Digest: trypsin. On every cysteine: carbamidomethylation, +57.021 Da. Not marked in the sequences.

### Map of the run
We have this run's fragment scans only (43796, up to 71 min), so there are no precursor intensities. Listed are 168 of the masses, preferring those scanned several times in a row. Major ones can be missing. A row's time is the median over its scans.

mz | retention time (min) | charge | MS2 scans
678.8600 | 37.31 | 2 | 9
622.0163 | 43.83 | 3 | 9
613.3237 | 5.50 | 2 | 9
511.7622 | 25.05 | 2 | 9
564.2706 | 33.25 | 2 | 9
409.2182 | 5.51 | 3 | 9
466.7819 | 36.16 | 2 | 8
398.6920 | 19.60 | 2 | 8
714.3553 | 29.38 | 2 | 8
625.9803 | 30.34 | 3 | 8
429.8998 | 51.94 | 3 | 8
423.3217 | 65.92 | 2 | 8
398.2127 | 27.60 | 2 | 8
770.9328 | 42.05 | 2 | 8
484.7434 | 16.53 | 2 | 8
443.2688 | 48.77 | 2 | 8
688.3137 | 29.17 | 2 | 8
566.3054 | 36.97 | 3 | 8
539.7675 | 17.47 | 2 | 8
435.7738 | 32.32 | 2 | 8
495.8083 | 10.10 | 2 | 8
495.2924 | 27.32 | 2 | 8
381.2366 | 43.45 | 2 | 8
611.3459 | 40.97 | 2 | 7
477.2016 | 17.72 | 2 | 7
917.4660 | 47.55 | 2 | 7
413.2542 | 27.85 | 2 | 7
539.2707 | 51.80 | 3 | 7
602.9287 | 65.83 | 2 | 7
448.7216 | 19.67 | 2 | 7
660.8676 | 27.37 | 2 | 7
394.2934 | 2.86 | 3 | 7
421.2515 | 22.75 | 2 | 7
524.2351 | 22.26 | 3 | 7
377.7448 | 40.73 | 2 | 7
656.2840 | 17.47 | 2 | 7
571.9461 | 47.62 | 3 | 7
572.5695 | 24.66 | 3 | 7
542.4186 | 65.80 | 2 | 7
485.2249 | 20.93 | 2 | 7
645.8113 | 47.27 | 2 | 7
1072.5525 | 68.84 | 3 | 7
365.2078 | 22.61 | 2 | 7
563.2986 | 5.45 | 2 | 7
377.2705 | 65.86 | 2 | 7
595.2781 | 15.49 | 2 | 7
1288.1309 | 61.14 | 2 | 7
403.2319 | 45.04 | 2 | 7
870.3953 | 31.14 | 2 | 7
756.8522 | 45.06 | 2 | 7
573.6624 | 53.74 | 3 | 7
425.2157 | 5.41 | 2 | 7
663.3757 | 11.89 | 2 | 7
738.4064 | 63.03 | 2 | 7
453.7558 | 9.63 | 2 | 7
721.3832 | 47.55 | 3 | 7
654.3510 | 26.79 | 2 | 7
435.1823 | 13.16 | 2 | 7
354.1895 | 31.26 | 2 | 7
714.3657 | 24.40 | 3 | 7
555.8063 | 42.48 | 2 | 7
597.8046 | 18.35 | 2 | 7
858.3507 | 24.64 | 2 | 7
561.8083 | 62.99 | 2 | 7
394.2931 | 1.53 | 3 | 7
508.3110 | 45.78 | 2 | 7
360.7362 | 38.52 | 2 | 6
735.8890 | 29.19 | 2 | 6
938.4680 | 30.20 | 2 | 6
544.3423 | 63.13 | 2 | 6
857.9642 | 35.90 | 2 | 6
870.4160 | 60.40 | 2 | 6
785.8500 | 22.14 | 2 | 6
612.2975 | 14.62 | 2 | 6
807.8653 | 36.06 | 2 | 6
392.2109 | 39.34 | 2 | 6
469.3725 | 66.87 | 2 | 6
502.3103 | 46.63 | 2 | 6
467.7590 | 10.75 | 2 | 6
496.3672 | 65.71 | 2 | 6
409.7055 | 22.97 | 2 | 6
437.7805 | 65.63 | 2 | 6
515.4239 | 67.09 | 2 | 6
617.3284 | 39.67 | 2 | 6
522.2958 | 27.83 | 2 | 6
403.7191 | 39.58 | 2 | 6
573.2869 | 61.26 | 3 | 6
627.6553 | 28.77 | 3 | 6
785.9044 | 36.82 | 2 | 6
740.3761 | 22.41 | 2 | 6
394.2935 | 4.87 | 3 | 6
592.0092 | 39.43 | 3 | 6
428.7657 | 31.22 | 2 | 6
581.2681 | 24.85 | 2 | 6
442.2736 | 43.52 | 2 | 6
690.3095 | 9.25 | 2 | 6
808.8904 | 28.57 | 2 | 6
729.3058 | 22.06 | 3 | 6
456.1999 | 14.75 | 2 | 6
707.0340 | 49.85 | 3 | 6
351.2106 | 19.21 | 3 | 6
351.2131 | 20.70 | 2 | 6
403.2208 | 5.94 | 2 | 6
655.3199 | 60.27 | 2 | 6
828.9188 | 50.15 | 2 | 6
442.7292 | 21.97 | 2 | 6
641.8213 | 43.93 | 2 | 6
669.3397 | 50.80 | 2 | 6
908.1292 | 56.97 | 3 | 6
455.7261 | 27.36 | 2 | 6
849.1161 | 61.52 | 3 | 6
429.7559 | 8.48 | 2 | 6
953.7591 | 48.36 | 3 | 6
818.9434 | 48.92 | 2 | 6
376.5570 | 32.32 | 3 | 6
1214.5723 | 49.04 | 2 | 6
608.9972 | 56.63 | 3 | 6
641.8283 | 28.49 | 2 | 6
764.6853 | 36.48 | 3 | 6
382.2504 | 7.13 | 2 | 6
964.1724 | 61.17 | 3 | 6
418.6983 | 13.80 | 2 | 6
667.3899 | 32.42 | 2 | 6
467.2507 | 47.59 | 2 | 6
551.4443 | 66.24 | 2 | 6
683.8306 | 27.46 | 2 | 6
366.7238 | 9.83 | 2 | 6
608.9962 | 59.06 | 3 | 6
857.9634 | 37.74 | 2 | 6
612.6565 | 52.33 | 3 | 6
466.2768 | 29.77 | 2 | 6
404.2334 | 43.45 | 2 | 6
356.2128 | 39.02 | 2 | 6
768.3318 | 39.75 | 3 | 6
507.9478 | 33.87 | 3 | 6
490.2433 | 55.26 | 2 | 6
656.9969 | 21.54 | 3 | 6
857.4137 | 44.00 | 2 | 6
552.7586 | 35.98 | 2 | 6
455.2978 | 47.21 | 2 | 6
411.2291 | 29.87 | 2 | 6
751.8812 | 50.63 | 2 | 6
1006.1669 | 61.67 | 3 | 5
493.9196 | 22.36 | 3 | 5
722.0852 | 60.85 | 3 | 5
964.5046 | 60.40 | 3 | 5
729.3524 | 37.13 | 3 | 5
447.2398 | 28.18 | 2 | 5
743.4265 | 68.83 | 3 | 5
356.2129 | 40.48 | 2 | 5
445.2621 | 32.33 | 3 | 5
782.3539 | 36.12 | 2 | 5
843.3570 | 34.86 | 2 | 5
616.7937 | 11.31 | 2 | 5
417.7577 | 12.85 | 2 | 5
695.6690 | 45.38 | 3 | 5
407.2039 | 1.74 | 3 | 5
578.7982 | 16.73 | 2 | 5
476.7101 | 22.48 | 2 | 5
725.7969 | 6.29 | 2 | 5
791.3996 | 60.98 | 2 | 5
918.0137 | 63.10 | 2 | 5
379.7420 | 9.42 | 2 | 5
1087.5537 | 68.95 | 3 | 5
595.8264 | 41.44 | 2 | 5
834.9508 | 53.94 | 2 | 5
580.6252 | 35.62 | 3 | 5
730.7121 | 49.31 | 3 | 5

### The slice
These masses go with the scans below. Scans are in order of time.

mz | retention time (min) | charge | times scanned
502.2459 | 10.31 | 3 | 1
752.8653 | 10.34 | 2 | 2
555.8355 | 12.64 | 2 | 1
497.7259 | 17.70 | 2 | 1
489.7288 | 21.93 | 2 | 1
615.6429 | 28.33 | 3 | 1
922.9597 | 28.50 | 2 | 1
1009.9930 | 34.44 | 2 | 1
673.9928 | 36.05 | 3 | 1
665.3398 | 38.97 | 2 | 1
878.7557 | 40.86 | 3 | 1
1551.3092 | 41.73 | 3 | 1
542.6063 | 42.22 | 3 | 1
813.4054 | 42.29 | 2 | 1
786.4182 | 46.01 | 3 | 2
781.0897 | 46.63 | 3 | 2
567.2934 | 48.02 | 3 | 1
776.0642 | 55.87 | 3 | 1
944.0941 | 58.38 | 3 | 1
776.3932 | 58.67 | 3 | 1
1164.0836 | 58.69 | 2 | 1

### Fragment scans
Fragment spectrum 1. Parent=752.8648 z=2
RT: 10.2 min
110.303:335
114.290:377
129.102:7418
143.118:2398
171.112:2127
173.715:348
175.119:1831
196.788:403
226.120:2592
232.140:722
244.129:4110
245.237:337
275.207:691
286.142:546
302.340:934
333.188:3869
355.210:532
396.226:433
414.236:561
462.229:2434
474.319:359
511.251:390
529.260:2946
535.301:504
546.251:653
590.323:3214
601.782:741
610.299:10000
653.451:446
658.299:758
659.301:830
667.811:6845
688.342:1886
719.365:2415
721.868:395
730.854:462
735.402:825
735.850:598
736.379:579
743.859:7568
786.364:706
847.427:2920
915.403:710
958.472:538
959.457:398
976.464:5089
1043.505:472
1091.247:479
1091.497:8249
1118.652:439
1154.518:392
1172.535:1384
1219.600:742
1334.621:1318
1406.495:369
ID: GLDKDEQEKETGR, probability 99%
Assignments: 143.118 is a(2); 171.112 is b(2); 175.119 is y(1); 232.140 is y(2); 244.129 is int. DK; 286.142 is b(3); 333.188 is y(3); 396.226 is b(4)-H2O; 414.236 is b(4); 462.229 is y(4); 511.251 is b(5)-H2O; 529.260 is b(5); 546.251 is y(9)(2+); 590.323 is y(5); 601.782 is y(10)-NH3(2+); 610.299 is y(10)(2+); 658.299 is b(6); 659.301 is y(11)-NH3(2+); 667.811 is y(11)(2+); 719.365 is y(6); 743.859 is precursor-H2O(2+); 786.364 is b(7); 847.427 is y(7); 915.403 is b(8); 976.464 is y(8); 1043.505 is b(9); 1091.497 is y(9); 1154.518 is b(10)-H2O; 1172.535 is b(10); 1219.600 is y(10); 1334.621 is y(11)

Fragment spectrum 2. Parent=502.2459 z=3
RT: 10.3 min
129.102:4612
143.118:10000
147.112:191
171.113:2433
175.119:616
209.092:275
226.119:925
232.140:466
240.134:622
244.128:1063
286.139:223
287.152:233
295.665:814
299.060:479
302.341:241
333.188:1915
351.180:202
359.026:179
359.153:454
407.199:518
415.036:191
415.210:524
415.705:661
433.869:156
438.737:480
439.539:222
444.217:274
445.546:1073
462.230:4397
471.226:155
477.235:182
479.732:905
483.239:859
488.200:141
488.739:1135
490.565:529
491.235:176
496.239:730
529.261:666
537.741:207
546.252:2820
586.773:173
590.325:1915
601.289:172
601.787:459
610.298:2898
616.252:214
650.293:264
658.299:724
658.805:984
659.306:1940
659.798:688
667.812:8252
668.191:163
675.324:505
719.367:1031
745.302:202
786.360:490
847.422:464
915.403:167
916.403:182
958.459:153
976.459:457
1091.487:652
The same neutral mass as scan 1, in a different charge state and at about the same time. Shared peaks include that scan's y(5), y(6), y(7), y(8), y(9), y(9)(2+), y(10)(2+) and y(11)(2+).
ID: GLDKDEQEKETGR, probability 99%
Assignments: 143.118 is a(2); 171.113 is b(2); 175.119 is y(1); 232.140 is y(2); 244.128 is int. DK; 286.139 is b(3); 287.152 is y(5)-NH3(2+); 295.665 is y(5)(2+); 333.188 is y(3); 351.180 is y(6)-H2O(2+); 359.153 is int. DKD; 407.199 is y(10)(3+); 415.210 is y(7)-H2O(2+); 415.705 is y(7)-NH3(2+); 444.217 is y(4)-H2O; 445.546 is y(11)(3+); 462.230 is y(4); 479.732 is y(8)-H2O(2+); 483.239 is y(12)(3+); 488.200 is int. DKDE; 488.739 is y(8)(2+); 496.239 is precursor-H2O(3+); 529.261 is b(5); 537.741 is y(9)-NH3(2+); 546.252 is y(9)(2+); 586.773 is b(10)(2+); 590.325 is y(5); 601.289 is y(10)-H2O(2+); 601.787 is y(10)-NH3(2+); 610.298 is y(10)(2+); 658.299 is b(6); 658.805 is y(11)-H2O(2+); 659.306 is y(11)-NH3(2+); 667.812 is y(11)(2+); 719.367 is y(6); 786.360 is b(7); 847.422 is y(7); 915.403 is b(8); 916.403 is b(8) M+1; 958.459 is y(8)-H2O; 976.459 is y(8); 1091.487 is y(9)

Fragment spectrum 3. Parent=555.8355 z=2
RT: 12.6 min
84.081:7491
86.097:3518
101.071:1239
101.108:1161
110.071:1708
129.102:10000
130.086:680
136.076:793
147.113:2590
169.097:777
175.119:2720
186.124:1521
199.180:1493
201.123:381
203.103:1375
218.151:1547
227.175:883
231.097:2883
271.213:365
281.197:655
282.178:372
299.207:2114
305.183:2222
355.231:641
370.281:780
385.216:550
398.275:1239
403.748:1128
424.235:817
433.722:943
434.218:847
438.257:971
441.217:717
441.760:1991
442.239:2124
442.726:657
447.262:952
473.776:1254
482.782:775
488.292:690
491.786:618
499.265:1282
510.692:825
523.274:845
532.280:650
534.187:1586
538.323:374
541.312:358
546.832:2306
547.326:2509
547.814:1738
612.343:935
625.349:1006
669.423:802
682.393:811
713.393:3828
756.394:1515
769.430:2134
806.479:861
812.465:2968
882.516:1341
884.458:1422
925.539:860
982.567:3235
ID: KGIVTAVHSAK, probability 99%
Assignments: 84.081 is immonium K-NH3; 86.097 is immonium L/I; 101.108 is a(1); 110.071 is immonium H; 129.102 is y(1)-H2O; 130.086 is y(1)-NH3; 147.113 is y(1); 169.097 is b(2)-NH3; 186.124 is b(2); 201.123 is y(2)-NH3; 218.151 is y(2); 271.213 is a(3); 281.197 is b(3)-H2O; 282.178 is b(3)-NH3; 299.207 is b(3); 305.183 is y(3); 370.281 is a(4); 398.275 is b(4); 403.748 is b(8)(2+); 424.235 is y(4)-H2O; 438.257 is b(9)-H2O(2+); 442.239 is y(4); 447.262 is b(9)(2+); 473.776 is b(10)-H2O(2+); 482.782 is b(10)(2+); 491.786 is y(10)(2+); 541.312 is y(5); 546.832 is precursor-H2O(2+); 547.326 is precursor-NH3(2+); 612.343 is y(6); 669.423 is b(7); 713.393 is y(7); 806.479 is b(8); 812.465 is y(8); 925.539 is y(9); 982.567 is y(10)
Probably co-isolated: ILQMHANKR/2 at m/z 555.81, with 175.119 is y(1); 227.175 is b(2); 355.231 is b(3); 488.292 is y(4); 625.349 is y(5); 756.394 is y(6)

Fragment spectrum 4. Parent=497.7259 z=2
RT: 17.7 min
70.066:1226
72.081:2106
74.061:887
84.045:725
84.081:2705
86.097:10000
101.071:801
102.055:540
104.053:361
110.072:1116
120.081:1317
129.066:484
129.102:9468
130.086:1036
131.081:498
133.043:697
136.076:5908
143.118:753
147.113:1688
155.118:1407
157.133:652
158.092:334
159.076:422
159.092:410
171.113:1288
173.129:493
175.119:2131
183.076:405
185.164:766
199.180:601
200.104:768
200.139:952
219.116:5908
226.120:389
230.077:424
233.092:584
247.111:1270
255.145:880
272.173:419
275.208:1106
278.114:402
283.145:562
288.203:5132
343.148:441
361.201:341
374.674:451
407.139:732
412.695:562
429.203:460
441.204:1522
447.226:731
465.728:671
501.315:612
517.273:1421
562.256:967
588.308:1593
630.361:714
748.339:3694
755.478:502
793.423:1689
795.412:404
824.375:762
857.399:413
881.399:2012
ID: M(+15.99)VCAGGDIR, probability 99%
Assignments: 72.081 is immonium V; 86.097 is immonium L/I; 104.053 is immonium M; 133.043 is immonium C(cam); 158.092 is y(1)-NH3; 175.119 is y(1); 219.116 is a(2); 230.077 is int. GGD; 247.111 is b(2); 288.203 is y(2); 374.674 is y(7)(2+); 407.139 is b(3); 465.728 is precursor-CH4SO(2+); 517.273 is y(5); 588.308 is y(6); 748.339 is y(7)

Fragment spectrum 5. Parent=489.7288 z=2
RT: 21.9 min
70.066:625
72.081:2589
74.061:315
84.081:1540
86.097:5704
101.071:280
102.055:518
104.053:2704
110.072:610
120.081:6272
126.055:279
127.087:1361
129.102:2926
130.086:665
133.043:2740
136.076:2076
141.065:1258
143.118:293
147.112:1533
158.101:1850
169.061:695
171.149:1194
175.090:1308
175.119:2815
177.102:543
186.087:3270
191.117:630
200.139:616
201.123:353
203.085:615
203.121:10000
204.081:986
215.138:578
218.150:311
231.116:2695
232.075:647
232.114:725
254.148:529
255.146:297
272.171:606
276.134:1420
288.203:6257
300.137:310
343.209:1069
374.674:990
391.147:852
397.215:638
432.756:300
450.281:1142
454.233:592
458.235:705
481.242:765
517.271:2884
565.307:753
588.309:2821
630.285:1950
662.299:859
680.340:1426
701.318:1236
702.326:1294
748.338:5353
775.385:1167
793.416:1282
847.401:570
Compared with scan 4, the neutral mass is about 15.99 Da lighter. Shared peaks include that scan's y(1), y(2), y(5), y(6), y(7) and y(7)(2+). Shifted by that mass: that scan's b(2) to 231.116, b(3) to 391.147.
ID: MVCAGGDIR, probability 99%
Assignments: 72.081 is immonium V; 86.097 is immonium L/I; 104.053 is immonium M; 133.043 is immonium C(cam); 175.119 is y(1); 186.087 is int. AGG; 203.121 is a(2); 204.081 is int. CA-CO; 231.116 is b(2); 232.075 is int. CA; 288.203 is y(2); 374.674 is y(7)(2+); 391.147 is b(3); 517.271 is y(5); 588.309 is y(6); 748.338 is y(7); 847.401 is y(8)

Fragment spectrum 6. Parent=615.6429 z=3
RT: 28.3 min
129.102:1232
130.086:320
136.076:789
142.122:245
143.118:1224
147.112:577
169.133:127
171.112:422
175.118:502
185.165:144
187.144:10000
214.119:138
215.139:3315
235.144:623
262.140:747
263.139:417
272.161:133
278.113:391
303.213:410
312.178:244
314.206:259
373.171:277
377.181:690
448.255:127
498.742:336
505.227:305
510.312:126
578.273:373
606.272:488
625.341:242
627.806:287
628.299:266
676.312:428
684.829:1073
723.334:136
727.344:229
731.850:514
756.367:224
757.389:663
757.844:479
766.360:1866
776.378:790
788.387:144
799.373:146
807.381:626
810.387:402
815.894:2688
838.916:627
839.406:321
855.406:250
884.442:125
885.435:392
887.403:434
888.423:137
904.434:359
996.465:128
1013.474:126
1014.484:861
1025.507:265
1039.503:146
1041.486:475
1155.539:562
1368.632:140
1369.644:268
ID: TIVYNVNHQGLTNEDK, probability 99%
Assignments: 129.102 is y(1)-H2O; 130.086 is y(1)-NH3; 136.076 is immonium Y; 143.118 is int. GL-CO; 147.112 is y(1); 171.112 is int. GL; 187.144 is a(2); 214.119 is int. NV; 215.139 is b(2); 235.144 is int. VY-CO; 262.140 is y(2); 263.139 is int. VY; 272.161 is int. GLT; 278.113 is int. YN; 314.206 is b(3); 373.171 is y(3)-H2O; 377.181 is int. VYN; 505.227 is y(4); 578.273 is y(10)(2+); 606.272 is y(5); 627.806 is y(11)(2+); 676.312 is y(12)-NH3(2+); 684.829 is y(12)(2+); 757.844 is y(13)-NH3(2+); 766.360 is y(13)(2+); 776.378 is y(7); 807.381 is y(14)-NH3(2+); 815.894 is y(14)(2+); 887.403 is y(8)-NH3; 904.434 is y(8); 1041.486 is y(9); 1155.539 is y(10)

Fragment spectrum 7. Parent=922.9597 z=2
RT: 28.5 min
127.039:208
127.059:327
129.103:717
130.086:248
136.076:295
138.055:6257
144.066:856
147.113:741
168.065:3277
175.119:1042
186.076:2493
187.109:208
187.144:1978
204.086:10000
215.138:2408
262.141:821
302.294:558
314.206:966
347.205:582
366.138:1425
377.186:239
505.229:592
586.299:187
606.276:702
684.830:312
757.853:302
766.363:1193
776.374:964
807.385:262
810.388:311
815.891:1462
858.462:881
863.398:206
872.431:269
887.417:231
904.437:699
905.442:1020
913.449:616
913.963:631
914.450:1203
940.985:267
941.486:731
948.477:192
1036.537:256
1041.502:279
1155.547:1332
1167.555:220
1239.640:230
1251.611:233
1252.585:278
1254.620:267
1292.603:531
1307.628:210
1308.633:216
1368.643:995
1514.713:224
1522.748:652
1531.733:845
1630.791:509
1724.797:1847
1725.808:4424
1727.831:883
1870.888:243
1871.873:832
The same neutral mass as scan 6, in a different charge state and at about the same time. Recurring here: scan 6's y(5), y(7), y(8), y(9), y(10), y(12)(2+), y(13)(2+) and y(14)(2+).
ID: TIVYNVNHQGLTNEDK, probability 99%
Assignments: 129.103 is y(1)-H2O; 130.086 is y(1)-NH3; 136.076 is immonium Y; 147.113 is y(1); 187.144 is a(2); 215.138 is b(2); 262.141 is y(2); 314.206 is b(3); 377.186 is int. VYN; 505.229 is y(4); 606.276 is y(5); 684.830 is y(12)(2+); 757.853 is y(13)-NH3(2+); 766.363 is y(13)(2+); 776.374 is y(7); 807.385 is y(14)-NH3(2+); 815.891 is y(14)(2+); 872.431 is y(15)(2+); 887.417 is y(8)-NH3; 904.437 is y(8); 913.963 is precursor-H2O(2+); 914.450 is precursor-NH3(2+); 941.486 is b(8); 1041.502 is y(9); 1155.547 is y(10); 1239.640 is b(11); 1254.620 is y(11); 1368.643 is y(12); 1514.713 is y(13)-NH3; 1531.733 is y(13); 1630.791 is y(14)

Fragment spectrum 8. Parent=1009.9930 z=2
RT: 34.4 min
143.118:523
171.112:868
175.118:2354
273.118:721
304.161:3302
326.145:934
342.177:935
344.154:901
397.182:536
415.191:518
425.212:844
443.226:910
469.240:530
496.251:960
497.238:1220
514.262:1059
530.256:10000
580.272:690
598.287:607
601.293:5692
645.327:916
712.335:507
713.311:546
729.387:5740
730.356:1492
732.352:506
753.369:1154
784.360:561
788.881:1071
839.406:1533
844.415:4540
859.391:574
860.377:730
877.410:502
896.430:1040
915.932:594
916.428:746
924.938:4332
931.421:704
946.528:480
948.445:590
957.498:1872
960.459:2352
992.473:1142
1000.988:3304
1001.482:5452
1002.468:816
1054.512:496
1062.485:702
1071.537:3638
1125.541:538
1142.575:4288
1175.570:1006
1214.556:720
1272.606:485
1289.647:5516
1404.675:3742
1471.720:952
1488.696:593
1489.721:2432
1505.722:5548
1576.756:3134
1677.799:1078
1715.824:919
ID: VAGNTATDFANIDKAPEER, probability 99%
Assignments: 143.118 is a(2); 171.112 is b(2); 175.118 is y(1); 273.118 is int. GNT; 304.161 is y(2); 342.177 is b(4); 344.154 is int. AGNT; 415.191 is y(3)-H2O; 425.212 is b(5)-H2O; 443.226 is b(5); 496.251 is b(6)-H2O; 497.238 is b(6)-NH3; 514.262 is b(6); 530.256 is y(4); 598.287 is b(7)-NH3; 601.293 is y(5); 645.327 is y(11)(2+); 713.311 is b(8)-NH3; 729.387 is y(6); 753.369 is y(13)(2+); 788.881 is y(14)(2+); 839.406 is y(15)(2+); 844.415 is y(7); 859.391 is b(9)-H2O; 860.377 is b(9)-NH3; 877.410 is b(9); 896.430 is y(16)(2+); 915.932 is y(17)-H2O(2+); 916.428 is y(17)-NH3(2+); 924.938 is y(17)(2+); 931.421 is b(10)-NH3; 948.445 is b(10); 957.498 is y(8); 960.459 is y(18)(2+); 1000.988 is precursor-H2O(2+); 1001.482 is precursor-NH3(2+); 1054.512 is y(9)-NH3; 1062.485 is b(11); 1071.537 is y(9); 1125.541 is y(10)-NH3; 1142.575 is y(10); 1175.570 is b(12); 1289.647 is y(11); 1404.675 is y(12); 1471.720 is b(15)-H2O; 1488.696 is y(13)-NH3; 1489.721 is b(15); 1505.722 is y(13); 1576.756 is y(14); 1677.799 is y(15); 1715.824 is b(17)

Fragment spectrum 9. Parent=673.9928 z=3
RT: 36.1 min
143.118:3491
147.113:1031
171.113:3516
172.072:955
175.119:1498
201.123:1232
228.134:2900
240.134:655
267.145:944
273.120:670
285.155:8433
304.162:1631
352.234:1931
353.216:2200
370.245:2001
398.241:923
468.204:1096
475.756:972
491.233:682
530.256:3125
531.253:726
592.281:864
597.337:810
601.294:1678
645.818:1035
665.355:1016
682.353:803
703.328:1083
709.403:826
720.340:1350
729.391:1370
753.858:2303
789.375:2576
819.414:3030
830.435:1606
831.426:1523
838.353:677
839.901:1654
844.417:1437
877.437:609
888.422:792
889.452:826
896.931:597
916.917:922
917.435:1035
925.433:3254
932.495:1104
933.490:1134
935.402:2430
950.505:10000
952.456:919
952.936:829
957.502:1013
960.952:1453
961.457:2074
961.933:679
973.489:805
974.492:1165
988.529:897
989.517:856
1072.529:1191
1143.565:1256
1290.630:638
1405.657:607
Compared with scan 8, the neutral mass is about 0.99 Da heavier. Shared peaks include that scan's b(2), y(1), y(2), y(4), y(5), y(6), y(7) and y(8). Shifted by that mass, divided by the ion's charge: that scan's y(9) to 1072.529, y(10) to 1143.565, y(11) to 1290.630, y(11)(2+) to 645.818, y(12) to 1405.657.
ID: VAGNTATDFAN(+0.98)IDKAPEER, probability 99%
Assignments: 143.118 is a(2); 171.113 is b(2); 172.072 is int. GN; 175.119 is y(1); 228.134 is b(3); 273.120 is int. GNT; 304.162 is y(2); 530.256 is y(4); 601.294 is y(5); 645.818 is y(11)(2+); 703.328 is y(12)(2+); 729.391 is y(6); 753.858 is y(13)(2+); 789.375 is y(14)(2+); 839.901 is y(15)(2+); 844.417 is y(7); 916.917 is y(17)-NH3(2+); 925.433 is y(17)(2+); 957.502 is y(8); 960.952 is y(18)(2+); 961.457 is y(18)(2+) M+1; 1072.529 is y(9); 1143.565 is y(10); 1290.630 is y(11); 1405.657 is y(12)

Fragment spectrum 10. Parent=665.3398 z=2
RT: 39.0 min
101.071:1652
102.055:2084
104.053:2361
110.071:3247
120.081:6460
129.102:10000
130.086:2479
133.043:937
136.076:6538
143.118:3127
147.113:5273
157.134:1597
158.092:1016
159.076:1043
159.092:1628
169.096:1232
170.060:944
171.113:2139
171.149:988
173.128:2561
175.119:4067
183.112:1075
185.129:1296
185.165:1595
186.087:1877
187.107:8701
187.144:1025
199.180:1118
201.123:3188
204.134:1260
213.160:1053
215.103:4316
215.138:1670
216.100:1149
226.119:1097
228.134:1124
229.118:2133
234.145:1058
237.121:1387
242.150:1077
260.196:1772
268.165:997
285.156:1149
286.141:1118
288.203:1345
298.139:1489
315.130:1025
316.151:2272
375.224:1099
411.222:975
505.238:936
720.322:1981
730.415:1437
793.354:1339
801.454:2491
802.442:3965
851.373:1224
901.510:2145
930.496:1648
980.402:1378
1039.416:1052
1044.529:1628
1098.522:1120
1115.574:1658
ID: unknown

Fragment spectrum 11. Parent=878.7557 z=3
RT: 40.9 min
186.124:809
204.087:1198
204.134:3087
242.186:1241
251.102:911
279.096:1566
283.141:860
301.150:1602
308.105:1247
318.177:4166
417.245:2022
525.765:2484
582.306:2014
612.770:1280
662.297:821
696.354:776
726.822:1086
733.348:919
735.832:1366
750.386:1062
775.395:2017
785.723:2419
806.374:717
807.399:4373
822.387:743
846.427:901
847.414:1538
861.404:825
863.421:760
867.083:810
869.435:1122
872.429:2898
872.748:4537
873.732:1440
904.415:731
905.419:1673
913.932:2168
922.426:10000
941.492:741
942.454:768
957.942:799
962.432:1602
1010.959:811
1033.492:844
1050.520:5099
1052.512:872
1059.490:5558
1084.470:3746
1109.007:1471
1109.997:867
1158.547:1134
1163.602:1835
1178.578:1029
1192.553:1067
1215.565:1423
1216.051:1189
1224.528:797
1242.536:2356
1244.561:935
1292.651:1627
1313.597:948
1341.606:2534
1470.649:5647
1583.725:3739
ID: YDTTQGRFDGTVELKDGGFEVNGK with an M+1 precursor, probability 99%
Assignments: 186.124 is y(2)-H2O; 204.134 is y(2); 242.186 is int. LK; 251.102 is a(2); 279.096 is b(2); 301.150 is y(3)-NH3; 318.177 is y(3); 417.245 is y(4); 525.765 is y(10)(2+); 582.306 is y(11)(2+); 612.770 is b(11)-H2O(2+); 662.297 is b(12)-H2O(2+); 696.354 is y(13)(2+); 726.822 is b(13)-H2O(2+); 733.348 is y(7)-NH3; 735.832 is b(13)(2+); 775.395 is y(15)(2+); 785.723 is y(22)(3+); 807.399 is y(8); 847.414 is b(15)-H2O(2+); 872.748 is precursor-NH3(3+); 904.415 is y(9)-H2O; 905.419 is b(16)-NH3(2+); 913.932 is b(16)(2+); 922.426 is y(9); 962.432 is b(18)-NH3(2+); 1033.492 is y(10)-NH3; 1050.520 is y(10); 1084.470 is b(9); 1109.007 is b(20)(2+); 1158.547 is b(21)(2+); 1163.602 is y(11); 1215.565 is b(22)(2+); 1224.528 is b(11)-H2O; 1242.536 is b(11); 1292.651 is y(12); 1341.606 is b(12); 1470.649 is b(13); 1583.725 is b(14)

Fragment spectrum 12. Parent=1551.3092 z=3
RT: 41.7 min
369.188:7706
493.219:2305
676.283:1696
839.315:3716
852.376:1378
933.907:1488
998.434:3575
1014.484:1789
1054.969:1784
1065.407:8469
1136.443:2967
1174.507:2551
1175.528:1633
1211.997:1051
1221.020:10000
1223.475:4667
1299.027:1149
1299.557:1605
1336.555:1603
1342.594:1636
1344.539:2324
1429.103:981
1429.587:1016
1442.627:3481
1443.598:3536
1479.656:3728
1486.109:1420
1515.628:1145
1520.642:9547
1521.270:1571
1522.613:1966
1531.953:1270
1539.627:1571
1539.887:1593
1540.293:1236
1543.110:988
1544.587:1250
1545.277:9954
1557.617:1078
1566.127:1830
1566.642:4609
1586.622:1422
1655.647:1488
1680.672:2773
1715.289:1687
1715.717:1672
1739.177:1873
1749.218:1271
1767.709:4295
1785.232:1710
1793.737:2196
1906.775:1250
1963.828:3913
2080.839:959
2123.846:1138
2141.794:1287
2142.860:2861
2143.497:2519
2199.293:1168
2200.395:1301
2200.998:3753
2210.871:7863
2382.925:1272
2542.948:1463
ID: RPDFCPLQCPAHSHYELCGDSCPVSCPSLSAPEGCESACR with an M+1 precursor, probability 99%
Assignments: 369.188 is b(3); 493.219 is y(4); 676.283 is b(5); 839.315 is y(7); 852.376 is b(14)(2+); 933.907 is b(15)(2+); 998.434 is b(16)(2+); 1014.484 is b(8); 1054.969 is b(17)(2+); 1065.407 is y(9); 1136.443 is y(10); 1174.507 is b(9); 1211.997 is b(20)-H2O(2+); 1221.020 is b(20)(2+); 1223.475 is y(11); 1336.555 is y(12); 1342.594 is b(11); 1344.539 is b(22)(2+); 1479.656 is b(12); 1486.109 is b(25)(2+); 1520.642 is y(14); 1543.110 is y(27)(2+); 1545.277 is precursor-NH3(3+); 1557.617 is b(26)-NH3(2+); 1566.127 is b(26)(2+); 1566.642 is b(26)(2+) M+1; 1586.622 is y(28)(2+); 1680.672 is y(15); 1739.177 is y(31)(2+); 1749.218 is b(30)-H2O(2+); 1767.709 is y(16); 1785.232 is b(31)-NH3(2+); 1793.737 is b(31)(2+); 1906.775 is b(33)(2+); 1963.828 is y(18); 2123.846 is y(19); 2210.871 is y(20); 2382.925 is y(22); 2542.948 is y(23)

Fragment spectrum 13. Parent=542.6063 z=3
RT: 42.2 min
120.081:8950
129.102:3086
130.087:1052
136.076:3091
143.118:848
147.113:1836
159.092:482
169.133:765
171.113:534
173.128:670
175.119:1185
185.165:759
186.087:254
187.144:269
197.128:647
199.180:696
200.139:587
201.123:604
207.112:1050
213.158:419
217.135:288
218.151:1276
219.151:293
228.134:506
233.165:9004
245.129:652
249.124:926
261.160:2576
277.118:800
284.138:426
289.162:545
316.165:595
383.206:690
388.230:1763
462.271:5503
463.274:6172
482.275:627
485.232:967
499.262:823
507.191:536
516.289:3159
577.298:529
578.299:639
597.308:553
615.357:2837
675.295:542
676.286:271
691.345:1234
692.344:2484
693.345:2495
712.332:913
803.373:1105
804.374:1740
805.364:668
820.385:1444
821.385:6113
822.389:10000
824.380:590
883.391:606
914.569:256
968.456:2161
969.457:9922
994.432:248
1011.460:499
ID: VPWVDDNGQVQVNR, probability 90%
Assignments: 159.092 is immonium W; 169.133 is a(2); 175.119 is y(1); 197.128 is b(2); 289.162 is y(2); 383.206 is b(3); 388.230 is y(3); 482.275 is b(4); 499.262 is y(4)-NH3; 516.289 is y(4); 597.308 is b(5); 615.357 is y(5); 712.332 is b(6); 883.391 is b(8); 994.432 is b(9)-NH3; 1011.460 is b(9)

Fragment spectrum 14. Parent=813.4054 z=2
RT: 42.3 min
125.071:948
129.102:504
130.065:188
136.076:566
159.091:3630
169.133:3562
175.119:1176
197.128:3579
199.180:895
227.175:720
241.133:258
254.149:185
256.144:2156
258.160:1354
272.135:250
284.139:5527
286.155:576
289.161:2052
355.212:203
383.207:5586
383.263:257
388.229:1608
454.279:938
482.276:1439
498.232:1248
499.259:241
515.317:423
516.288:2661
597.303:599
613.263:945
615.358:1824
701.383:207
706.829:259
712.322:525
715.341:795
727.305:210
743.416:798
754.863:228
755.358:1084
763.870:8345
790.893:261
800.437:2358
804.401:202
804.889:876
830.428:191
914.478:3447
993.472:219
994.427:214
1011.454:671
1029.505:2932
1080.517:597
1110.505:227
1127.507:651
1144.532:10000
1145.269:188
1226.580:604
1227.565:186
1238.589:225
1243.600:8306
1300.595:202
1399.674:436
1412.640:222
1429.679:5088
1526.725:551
Same neutral mass as scan 13, at another charge and at about the same time. Recurring here: that scan's b(4), b(5), b(9), y(1), y(2), y(3), y(4) and y(5).
ID: VPWVDDNGQVQVNR, probability 99%
Assignments: 159.091 is immonium W; 169.133 is a(2); 175.119 is y(1); 197.128 is b(2); 256.144 is int. PW-CO; 258.160 is int. WV-CO; 272.135 is y(2)-NH3; 284.139 is int. PW; 286.155 is int. WV; 289.161 is y(2); 355.212 is a(3); 383.207 is b(3); 388.229 is y(3); 454.279 is a(4); 482.276 is b(4); 498.232 is int. PWVD; 499.259 is y(4)-NH3; 516.288 is y(4); 597.303 is b(5); 613.263 is int. PWVDD; 615.358 is y(5); 706.829 is y(12)-NH3(2+); 715.341 is y(12)(2+); 727.305 is int. PWVDDN; 743.416 is y(6); 754.863 is y(13)-H2O(2+); 755.358 is y(13)-NH3(2+); 763.870 is y(13)(2+); 800.437 is y(7); 804.401 is precursor-H2O(2+); 804.889 is precursor-NH3(2+); 914.478 is y(8); 994.427 is b(9)-NH3; 1011.454 is b(9); 1029.505 is y(9); 1127.507 is y(10)-NH3; 1144.532 is y(10); 1226.580 is y(11)-NH3; 1238.589 is b(11); 1243.600 is y(11); 1429.679 is y(12); 1526.725 is y(13)

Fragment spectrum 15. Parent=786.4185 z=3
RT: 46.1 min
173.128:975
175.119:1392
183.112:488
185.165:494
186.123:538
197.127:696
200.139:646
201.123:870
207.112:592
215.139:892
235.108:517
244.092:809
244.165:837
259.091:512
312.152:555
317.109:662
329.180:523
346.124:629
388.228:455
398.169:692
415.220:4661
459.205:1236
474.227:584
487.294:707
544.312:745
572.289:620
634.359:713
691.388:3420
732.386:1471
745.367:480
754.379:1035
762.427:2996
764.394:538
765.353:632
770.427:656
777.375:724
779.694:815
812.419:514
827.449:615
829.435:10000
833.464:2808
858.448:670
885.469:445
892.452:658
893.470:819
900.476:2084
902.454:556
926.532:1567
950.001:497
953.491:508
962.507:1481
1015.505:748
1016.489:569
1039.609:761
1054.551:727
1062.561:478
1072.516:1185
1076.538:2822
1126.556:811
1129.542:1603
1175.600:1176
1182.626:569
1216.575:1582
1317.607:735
ID: none found

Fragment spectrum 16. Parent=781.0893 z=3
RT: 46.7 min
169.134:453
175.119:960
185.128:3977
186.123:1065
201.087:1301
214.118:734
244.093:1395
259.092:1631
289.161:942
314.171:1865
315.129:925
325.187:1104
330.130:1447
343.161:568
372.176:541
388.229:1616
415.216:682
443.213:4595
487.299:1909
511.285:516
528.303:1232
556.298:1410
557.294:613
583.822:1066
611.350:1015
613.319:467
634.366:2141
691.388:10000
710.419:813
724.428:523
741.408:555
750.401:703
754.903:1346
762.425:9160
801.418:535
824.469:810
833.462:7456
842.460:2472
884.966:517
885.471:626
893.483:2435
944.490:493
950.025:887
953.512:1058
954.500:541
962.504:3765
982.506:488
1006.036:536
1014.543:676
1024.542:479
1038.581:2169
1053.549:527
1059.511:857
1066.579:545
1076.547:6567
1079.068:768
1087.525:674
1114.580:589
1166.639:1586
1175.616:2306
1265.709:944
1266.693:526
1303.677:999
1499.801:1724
ID: IAEEIGKTPVQVNEAAGFVVNR, probability 99%
Assignments: 175.119 is y(1); 185.128 is b(2); 186.123 is int. GK; 201.087 is int. AE; 214.118 is int. VN; 244.093 is int. NE; 259.092 is int. EE; 289.161 is y(2); 314.171 is b(3); 315.129 is int. NEA; 325.187 is int. PVQ; 330.130 is int. AEE; 343.161 is int. VNE; 372.176 is int. EEI; 388.229 is y(3); 415.216 is a(4); 443.213 is b(4); 487.299 is y(4); 511.285 is b(10)-NH3(2+); 528.303 is a(5); 556.298 is b(5); 583.822 is b(11)(2+); 613.319 is b(6); 634.366 is y(5); 691.388 is y(6); 741.408 is b(7); 750.401 is y(14)(2+); 754.903 is b(14)(2+); 762.425 is y(7); 833.462 is y(8); 842.460 is b(8); 884.966 is y(17)-NH3(2+); 885.471 is y(17)-NH3(2+) M+1; 893.483 is y(17)(2+); 944.490 is y(9)-H2O; 950.025 is y(18)(2+); 962.504 is y(9); 1006.036 is y(19)-NH3(2+); 1014.543 is y(19)(2+); 1038.581 is b(10); 1059.511 is y(10)-NH3; 1076.547 is y(10); 1079.068 is y(20)(2+); 1114.580 is y(21)(2+); 1166.639 is b(11); 1175.616 is y(11); 1265.709 is b(12); 1303.677 is y(12); 1499.801 is y(14)

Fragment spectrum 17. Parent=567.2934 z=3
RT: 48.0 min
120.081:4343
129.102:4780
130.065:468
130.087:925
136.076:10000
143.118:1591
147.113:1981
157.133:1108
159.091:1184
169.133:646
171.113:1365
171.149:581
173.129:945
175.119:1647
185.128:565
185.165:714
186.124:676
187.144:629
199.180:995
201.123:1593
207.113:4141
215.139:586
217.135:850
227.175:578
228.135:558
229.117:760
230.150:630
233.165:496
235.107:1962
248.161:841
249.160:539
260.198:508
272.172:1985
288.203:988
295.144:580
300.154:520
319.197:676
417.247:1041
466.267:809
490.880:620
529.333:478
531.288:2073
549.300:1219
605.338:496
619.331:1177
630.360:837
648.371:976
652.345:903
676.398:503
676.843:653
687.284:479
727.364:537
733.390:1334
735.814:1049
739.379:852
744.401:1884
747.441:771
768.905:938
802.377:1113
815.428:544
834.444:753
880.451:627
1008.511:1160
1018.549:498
ID: YALDTKQDLWFATK, probability 99%
Assignments: 120.081 is immonium F; 129.102 is y(1)-H2O; 130.087 is y(1)-NH3; 136.076 is immonium Y; 147.113 is y(1); 157.133 is int. AL-CO; 159.091 is immonium W; 185.128 is int. AL; 201.123 is int. LD-CO; 207.113 is a(2); 229.117 is int. LD; 230.150 is y(2)-H2O; 235.107 is b(2); 248.161 is y(2); 300.154 is int. ALD; 319.197 is y(3); 466.267 is y(4); 619.331 is y(10)(2+); 652.345 is y(5); 676.843 is y(11)(2+); 733.390 is y(12)(2+); 768.905 is y(13)(2+); 880.451 is y(7); 1008.511 is y(8)

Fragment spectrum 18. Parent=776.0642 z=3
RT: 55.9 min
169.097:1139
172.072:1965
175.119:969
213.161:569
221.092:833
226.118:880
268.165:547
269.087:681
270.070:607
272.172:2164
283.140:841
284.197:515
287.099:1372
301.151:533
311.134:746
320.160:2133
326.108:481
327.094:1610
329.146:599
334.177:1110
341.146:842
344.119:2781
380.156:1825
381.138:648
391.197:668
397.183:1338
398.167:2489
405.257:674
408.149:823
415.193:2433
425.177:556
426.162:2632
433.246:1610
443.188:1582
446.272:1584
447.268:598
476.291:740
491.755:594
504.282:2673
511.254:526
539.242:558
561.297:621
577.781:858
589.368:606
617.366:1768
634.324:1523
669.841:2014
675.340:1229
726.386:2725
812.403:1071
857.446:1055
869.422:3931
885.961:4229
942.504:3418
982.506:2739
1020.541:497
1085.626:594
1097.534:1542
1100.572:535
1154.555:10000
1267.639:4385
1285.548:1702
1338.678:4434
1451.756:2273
ID: NGDGVIGYVLAIGDIGHNDSIAR, probability 99%
Assignments: 172.072 is b(2); 175.119 is y(1); 213.161 is int. VI; 221.092 is int. GY; 269.087 is b(3)-H2O; 270.070 is b(3)-NH3; 284.197 is int. VLA; 287.099 is b(3); 320.160 is int. GYV; 326.108 is b(4)-H2O; 327.094 is b(4)-NH3; 329.146 is int. GDGV; 334.177 is int. IGY; 344.119 is b(4); 415.193 is a(5); 425.177 is b(5)-H2O; 426.162 is b(5)-NH3; 433.246 is int. VIGY; 443.188 is b(5); 446.272 is y(4); 491.755 is y(9)(2+); 539.242 is b(6)-NH3; 561.297 is y(5); 577.781 is y(11)(2+); 634.324 is y(12)(2+); 669.841 is y(13)(2+); 675.340 is y(6); 726.386 is y(14)(2+); 812.403 is y(7); 857.446 is y(16)(2+); 869.422 is y(8); 885.961 is y(17)(2+); 942.504 is y(18)(2+); 982.506 is y(9); 1020.541 is y(20)(2+); 1097.534 is y(10); 1154.555 is y(11); 1267.639 is y(12); 1338.678 is y(13); 1451.756 is y(14)

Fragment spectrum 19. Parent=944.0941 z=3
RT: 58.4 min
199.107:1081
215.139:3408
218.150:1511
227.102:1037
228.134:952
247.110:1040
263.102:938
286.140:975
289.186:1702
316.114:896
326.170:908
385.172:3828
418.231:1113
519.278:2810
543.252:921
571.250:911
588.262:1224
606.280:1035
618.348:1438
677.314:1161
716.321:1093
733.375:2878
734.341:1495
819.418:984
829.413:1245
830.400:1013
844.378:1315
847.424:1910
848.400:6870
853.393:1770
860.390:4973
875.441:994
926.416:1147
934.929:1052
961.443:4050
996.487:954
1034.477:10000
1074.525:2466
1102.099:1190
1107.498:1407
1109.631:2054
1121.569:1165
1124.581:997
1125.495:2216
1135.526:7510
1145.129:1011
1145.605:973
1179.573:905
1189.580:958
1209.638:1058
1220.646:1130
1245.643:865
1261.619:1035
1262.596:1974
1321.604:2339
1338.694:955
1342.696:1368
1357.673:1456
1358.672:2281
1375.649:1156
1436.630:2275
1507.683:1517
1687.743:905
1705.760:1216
ID: TLFDEAGLDYPTADWTWDDVTEAAK, probability 99%
Assignments: 199.107 is int. PT; 215.139 is b(2); 218.150 is y(2); 263.102 is int. FD; 286.140 is int. GLD; 289.186 is y(3); 316.114 is int. DEA; 385.172 is int. PTAD; 418.231 is y(4); 519.278 is y(5); 571.250 is int. PTADW; 588.262 is b(5)-H2O; 606.280 is b(5); 618.348 is y(6); 677.314 is b(6); 716.321 is b(7)-H2O; 733.375 is y(7); 734.341 is b(7); 829.413 is b(8)-H2O; 830.400 is y(8)-H2O; 844.378 is y(15)-H2O(2+); 847.424 is b(8); 848.400 is y(8); 853.393 is y(15)(2+); 926.416 is y(16)-NH3(2+); 934.929 is y(16)(2+); 1034.477 is y(9); 1107.498 is b(10)-H2O; 1125.495 is b(10); 1135.526 is y(10); 1321.604 is y(11); 1436.630 is y(12); 1507.683 is y(13); 1687.743 is y(15)-H2O; 1705.760 is y(15)

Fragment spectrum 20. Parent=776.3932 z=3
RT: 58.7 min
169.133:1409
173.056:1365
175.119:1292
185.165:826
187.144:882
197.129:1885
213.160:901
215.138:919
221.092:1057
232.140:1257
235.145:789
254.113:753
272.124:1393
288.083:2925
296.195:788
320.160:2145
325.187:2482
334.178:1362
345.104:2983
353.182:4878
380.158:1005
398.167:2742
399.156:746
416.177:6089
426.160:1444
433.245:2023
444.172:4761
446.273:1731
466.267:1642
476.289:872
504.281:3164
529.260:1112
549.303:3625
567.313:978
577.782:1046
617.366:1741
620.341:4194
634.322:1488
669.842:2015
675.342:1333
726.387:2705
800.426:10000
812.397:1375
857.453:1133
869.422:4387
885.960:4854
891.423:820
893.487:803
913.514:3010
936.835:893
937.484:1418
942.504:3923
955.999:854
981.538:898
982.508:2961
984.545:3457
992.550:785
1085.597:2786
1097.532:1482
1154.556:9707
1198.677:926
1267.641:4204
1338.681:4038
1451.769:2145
Relative to scan 18, this peptide measures about 0.99 Da heavier. Shared peaks include that scan's y(12)(2+), y(13), y(13)(2+), y(14), y(14)(2+), y(16)(2+), y(17)(2+) and y(18)(2+). Shifted by that mass: that scan's b(2) to 173.056, b(3) to 288.083, b(4) to 345.104, b(5) to 444.172.
ID: N(+0.98)GDGVIGYVLAIGDIGHNDSIAR, probability 95%
Assignments: 173.056 is b(2); 175.119 is y(1); 185.165 is int. VI-CO; 213.160 is int. VI; 221.092 is int. GY; 272.124 is int. DGV; 288.083 is b(3); 320.160 is int. GYV; 334.178 is int. IGY; 345.104 is b(4); 416.177 is a(5); 426.160 is b(5)-H2O; 433.245 is int. VIGY; 444.172 is b(5); 446.273 is y(4); 577.782 is y(11)(2+); 634.322 is y(12)(2+); 669.842 is y(13)(2+); 675.342 is y(6); 726.387 is y(14)(2+); 812.397 is y(7); 857.453 is y(16)(2+); 869.422 is y(8); 885.960 is y(17)(2+); 942.504 is y(18)(2+); 982.508 is y(9); 1097.532 is y(10); 1154.556 is y(11); 1267.641 is y(12); 1338.681 is y(13); 1451.769 is y(14)

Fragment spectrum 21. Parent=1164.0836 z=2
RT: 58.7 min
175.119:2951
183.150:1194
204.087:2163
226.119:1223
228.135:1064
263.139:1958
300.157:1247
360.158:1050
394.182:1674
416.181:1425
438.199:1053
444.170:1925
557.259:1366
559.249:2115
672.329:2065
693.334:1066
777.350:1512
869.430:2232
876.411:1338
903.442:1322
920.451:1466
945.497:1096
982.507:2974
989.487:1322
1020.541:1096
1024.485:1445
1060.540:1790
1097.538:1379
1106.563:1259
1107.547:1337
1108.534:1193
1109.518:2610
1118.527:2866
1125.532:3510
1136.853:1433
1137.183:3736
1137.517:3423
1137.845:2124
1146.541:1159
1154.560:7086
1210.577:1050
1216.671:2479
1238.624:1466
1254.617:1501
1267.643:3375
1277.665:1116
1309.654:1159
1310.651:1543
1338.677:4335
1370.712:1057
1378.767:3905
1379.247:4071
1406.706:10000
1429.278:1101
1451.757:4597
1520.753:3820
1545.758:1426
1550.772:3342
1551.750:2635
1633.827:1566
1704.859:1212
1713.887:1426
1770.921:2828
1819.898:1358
Same neutral mass as scan 20, in a different charge state and at about the same time. The peaks in common include that scan's y(1), y(8), y(9), y(10), y(11), y(12), y(13) and y(14).
ID: N(+0.98)GDGVIGYVLAIGDIGHNDSIAR, probability 98%
Assignments: 175.119 is y(1); 416.181 is a(5); 444.170 is b(5); 557.259 is b(6); 777.350 is b(8); 869.430 is y(8); 876.411 is b(9); 982.507 is y(9); 989.487 is b(10); 1020.541 is y(20)(2+); 1060.540 is b(11); 1097.538 is y(10); 1106.563 is y(22)(2+); 1137.517 is y(11)-NH3; 1154.560 is y(11); 1267.643 is y(12); 1338.677 is y(13); 1451.757 is y(14); 1713.887 is y(16); 1770.921 is y(17)

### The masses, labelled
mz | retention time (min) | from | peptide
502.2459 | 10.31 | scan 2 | GLDKDEQEKETGR
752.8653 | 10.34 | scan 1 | GLDKDEQEKETGR
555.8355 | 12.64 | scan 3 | KGIVTAVHSAK
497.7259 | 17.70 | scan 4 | M(+15.99)VCAGGDIR
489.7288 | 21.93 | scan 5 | MVCAGGDIR
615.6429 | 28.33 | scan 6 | TIVYNVNHQGLTNEDK
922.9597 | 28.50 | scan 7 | TIVYNVNHQGLTNEDK
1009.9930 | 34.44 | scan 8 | VAGNTATDFANIDKAPEER
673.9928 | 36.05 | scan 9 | VAGNTATDFAN(+0.98)IDKAPEER
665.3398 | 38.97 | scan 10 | unlabelled
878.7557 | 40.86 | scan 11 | YDTTQGRFDGTVELKDGGFEVNGK with an M+1 precursor
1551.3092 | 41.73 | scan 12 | RPDFCPLQCPAHSHYELCGDSCPVSCPSLSAPEGCESACR with an M+1 precursor
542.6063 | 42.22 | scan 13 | VPWVDDNGQVQVNR
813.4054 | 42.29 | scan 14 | VPWVDDNGQVQVNR
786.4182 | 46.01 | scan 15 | unlabelled
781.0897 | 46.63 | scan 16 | IAEEIGKTPVQVNEAAGFVVNR
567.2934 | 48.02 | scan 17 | YALDTKQDLWFATK
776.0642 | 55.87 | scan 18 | NGDGVIGYVLAIGDIGHNDSIAR
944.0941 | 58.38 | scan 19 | TLFDEAGLDYPTADWTWDDVTEAAK
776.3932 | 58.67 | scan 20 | N(+0.98)GDGVIGYVLAIGDIGHNDSIAR
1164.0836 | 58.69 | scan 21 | N(+0.98)GDGVIGYVLAIGDIGHNDSIAR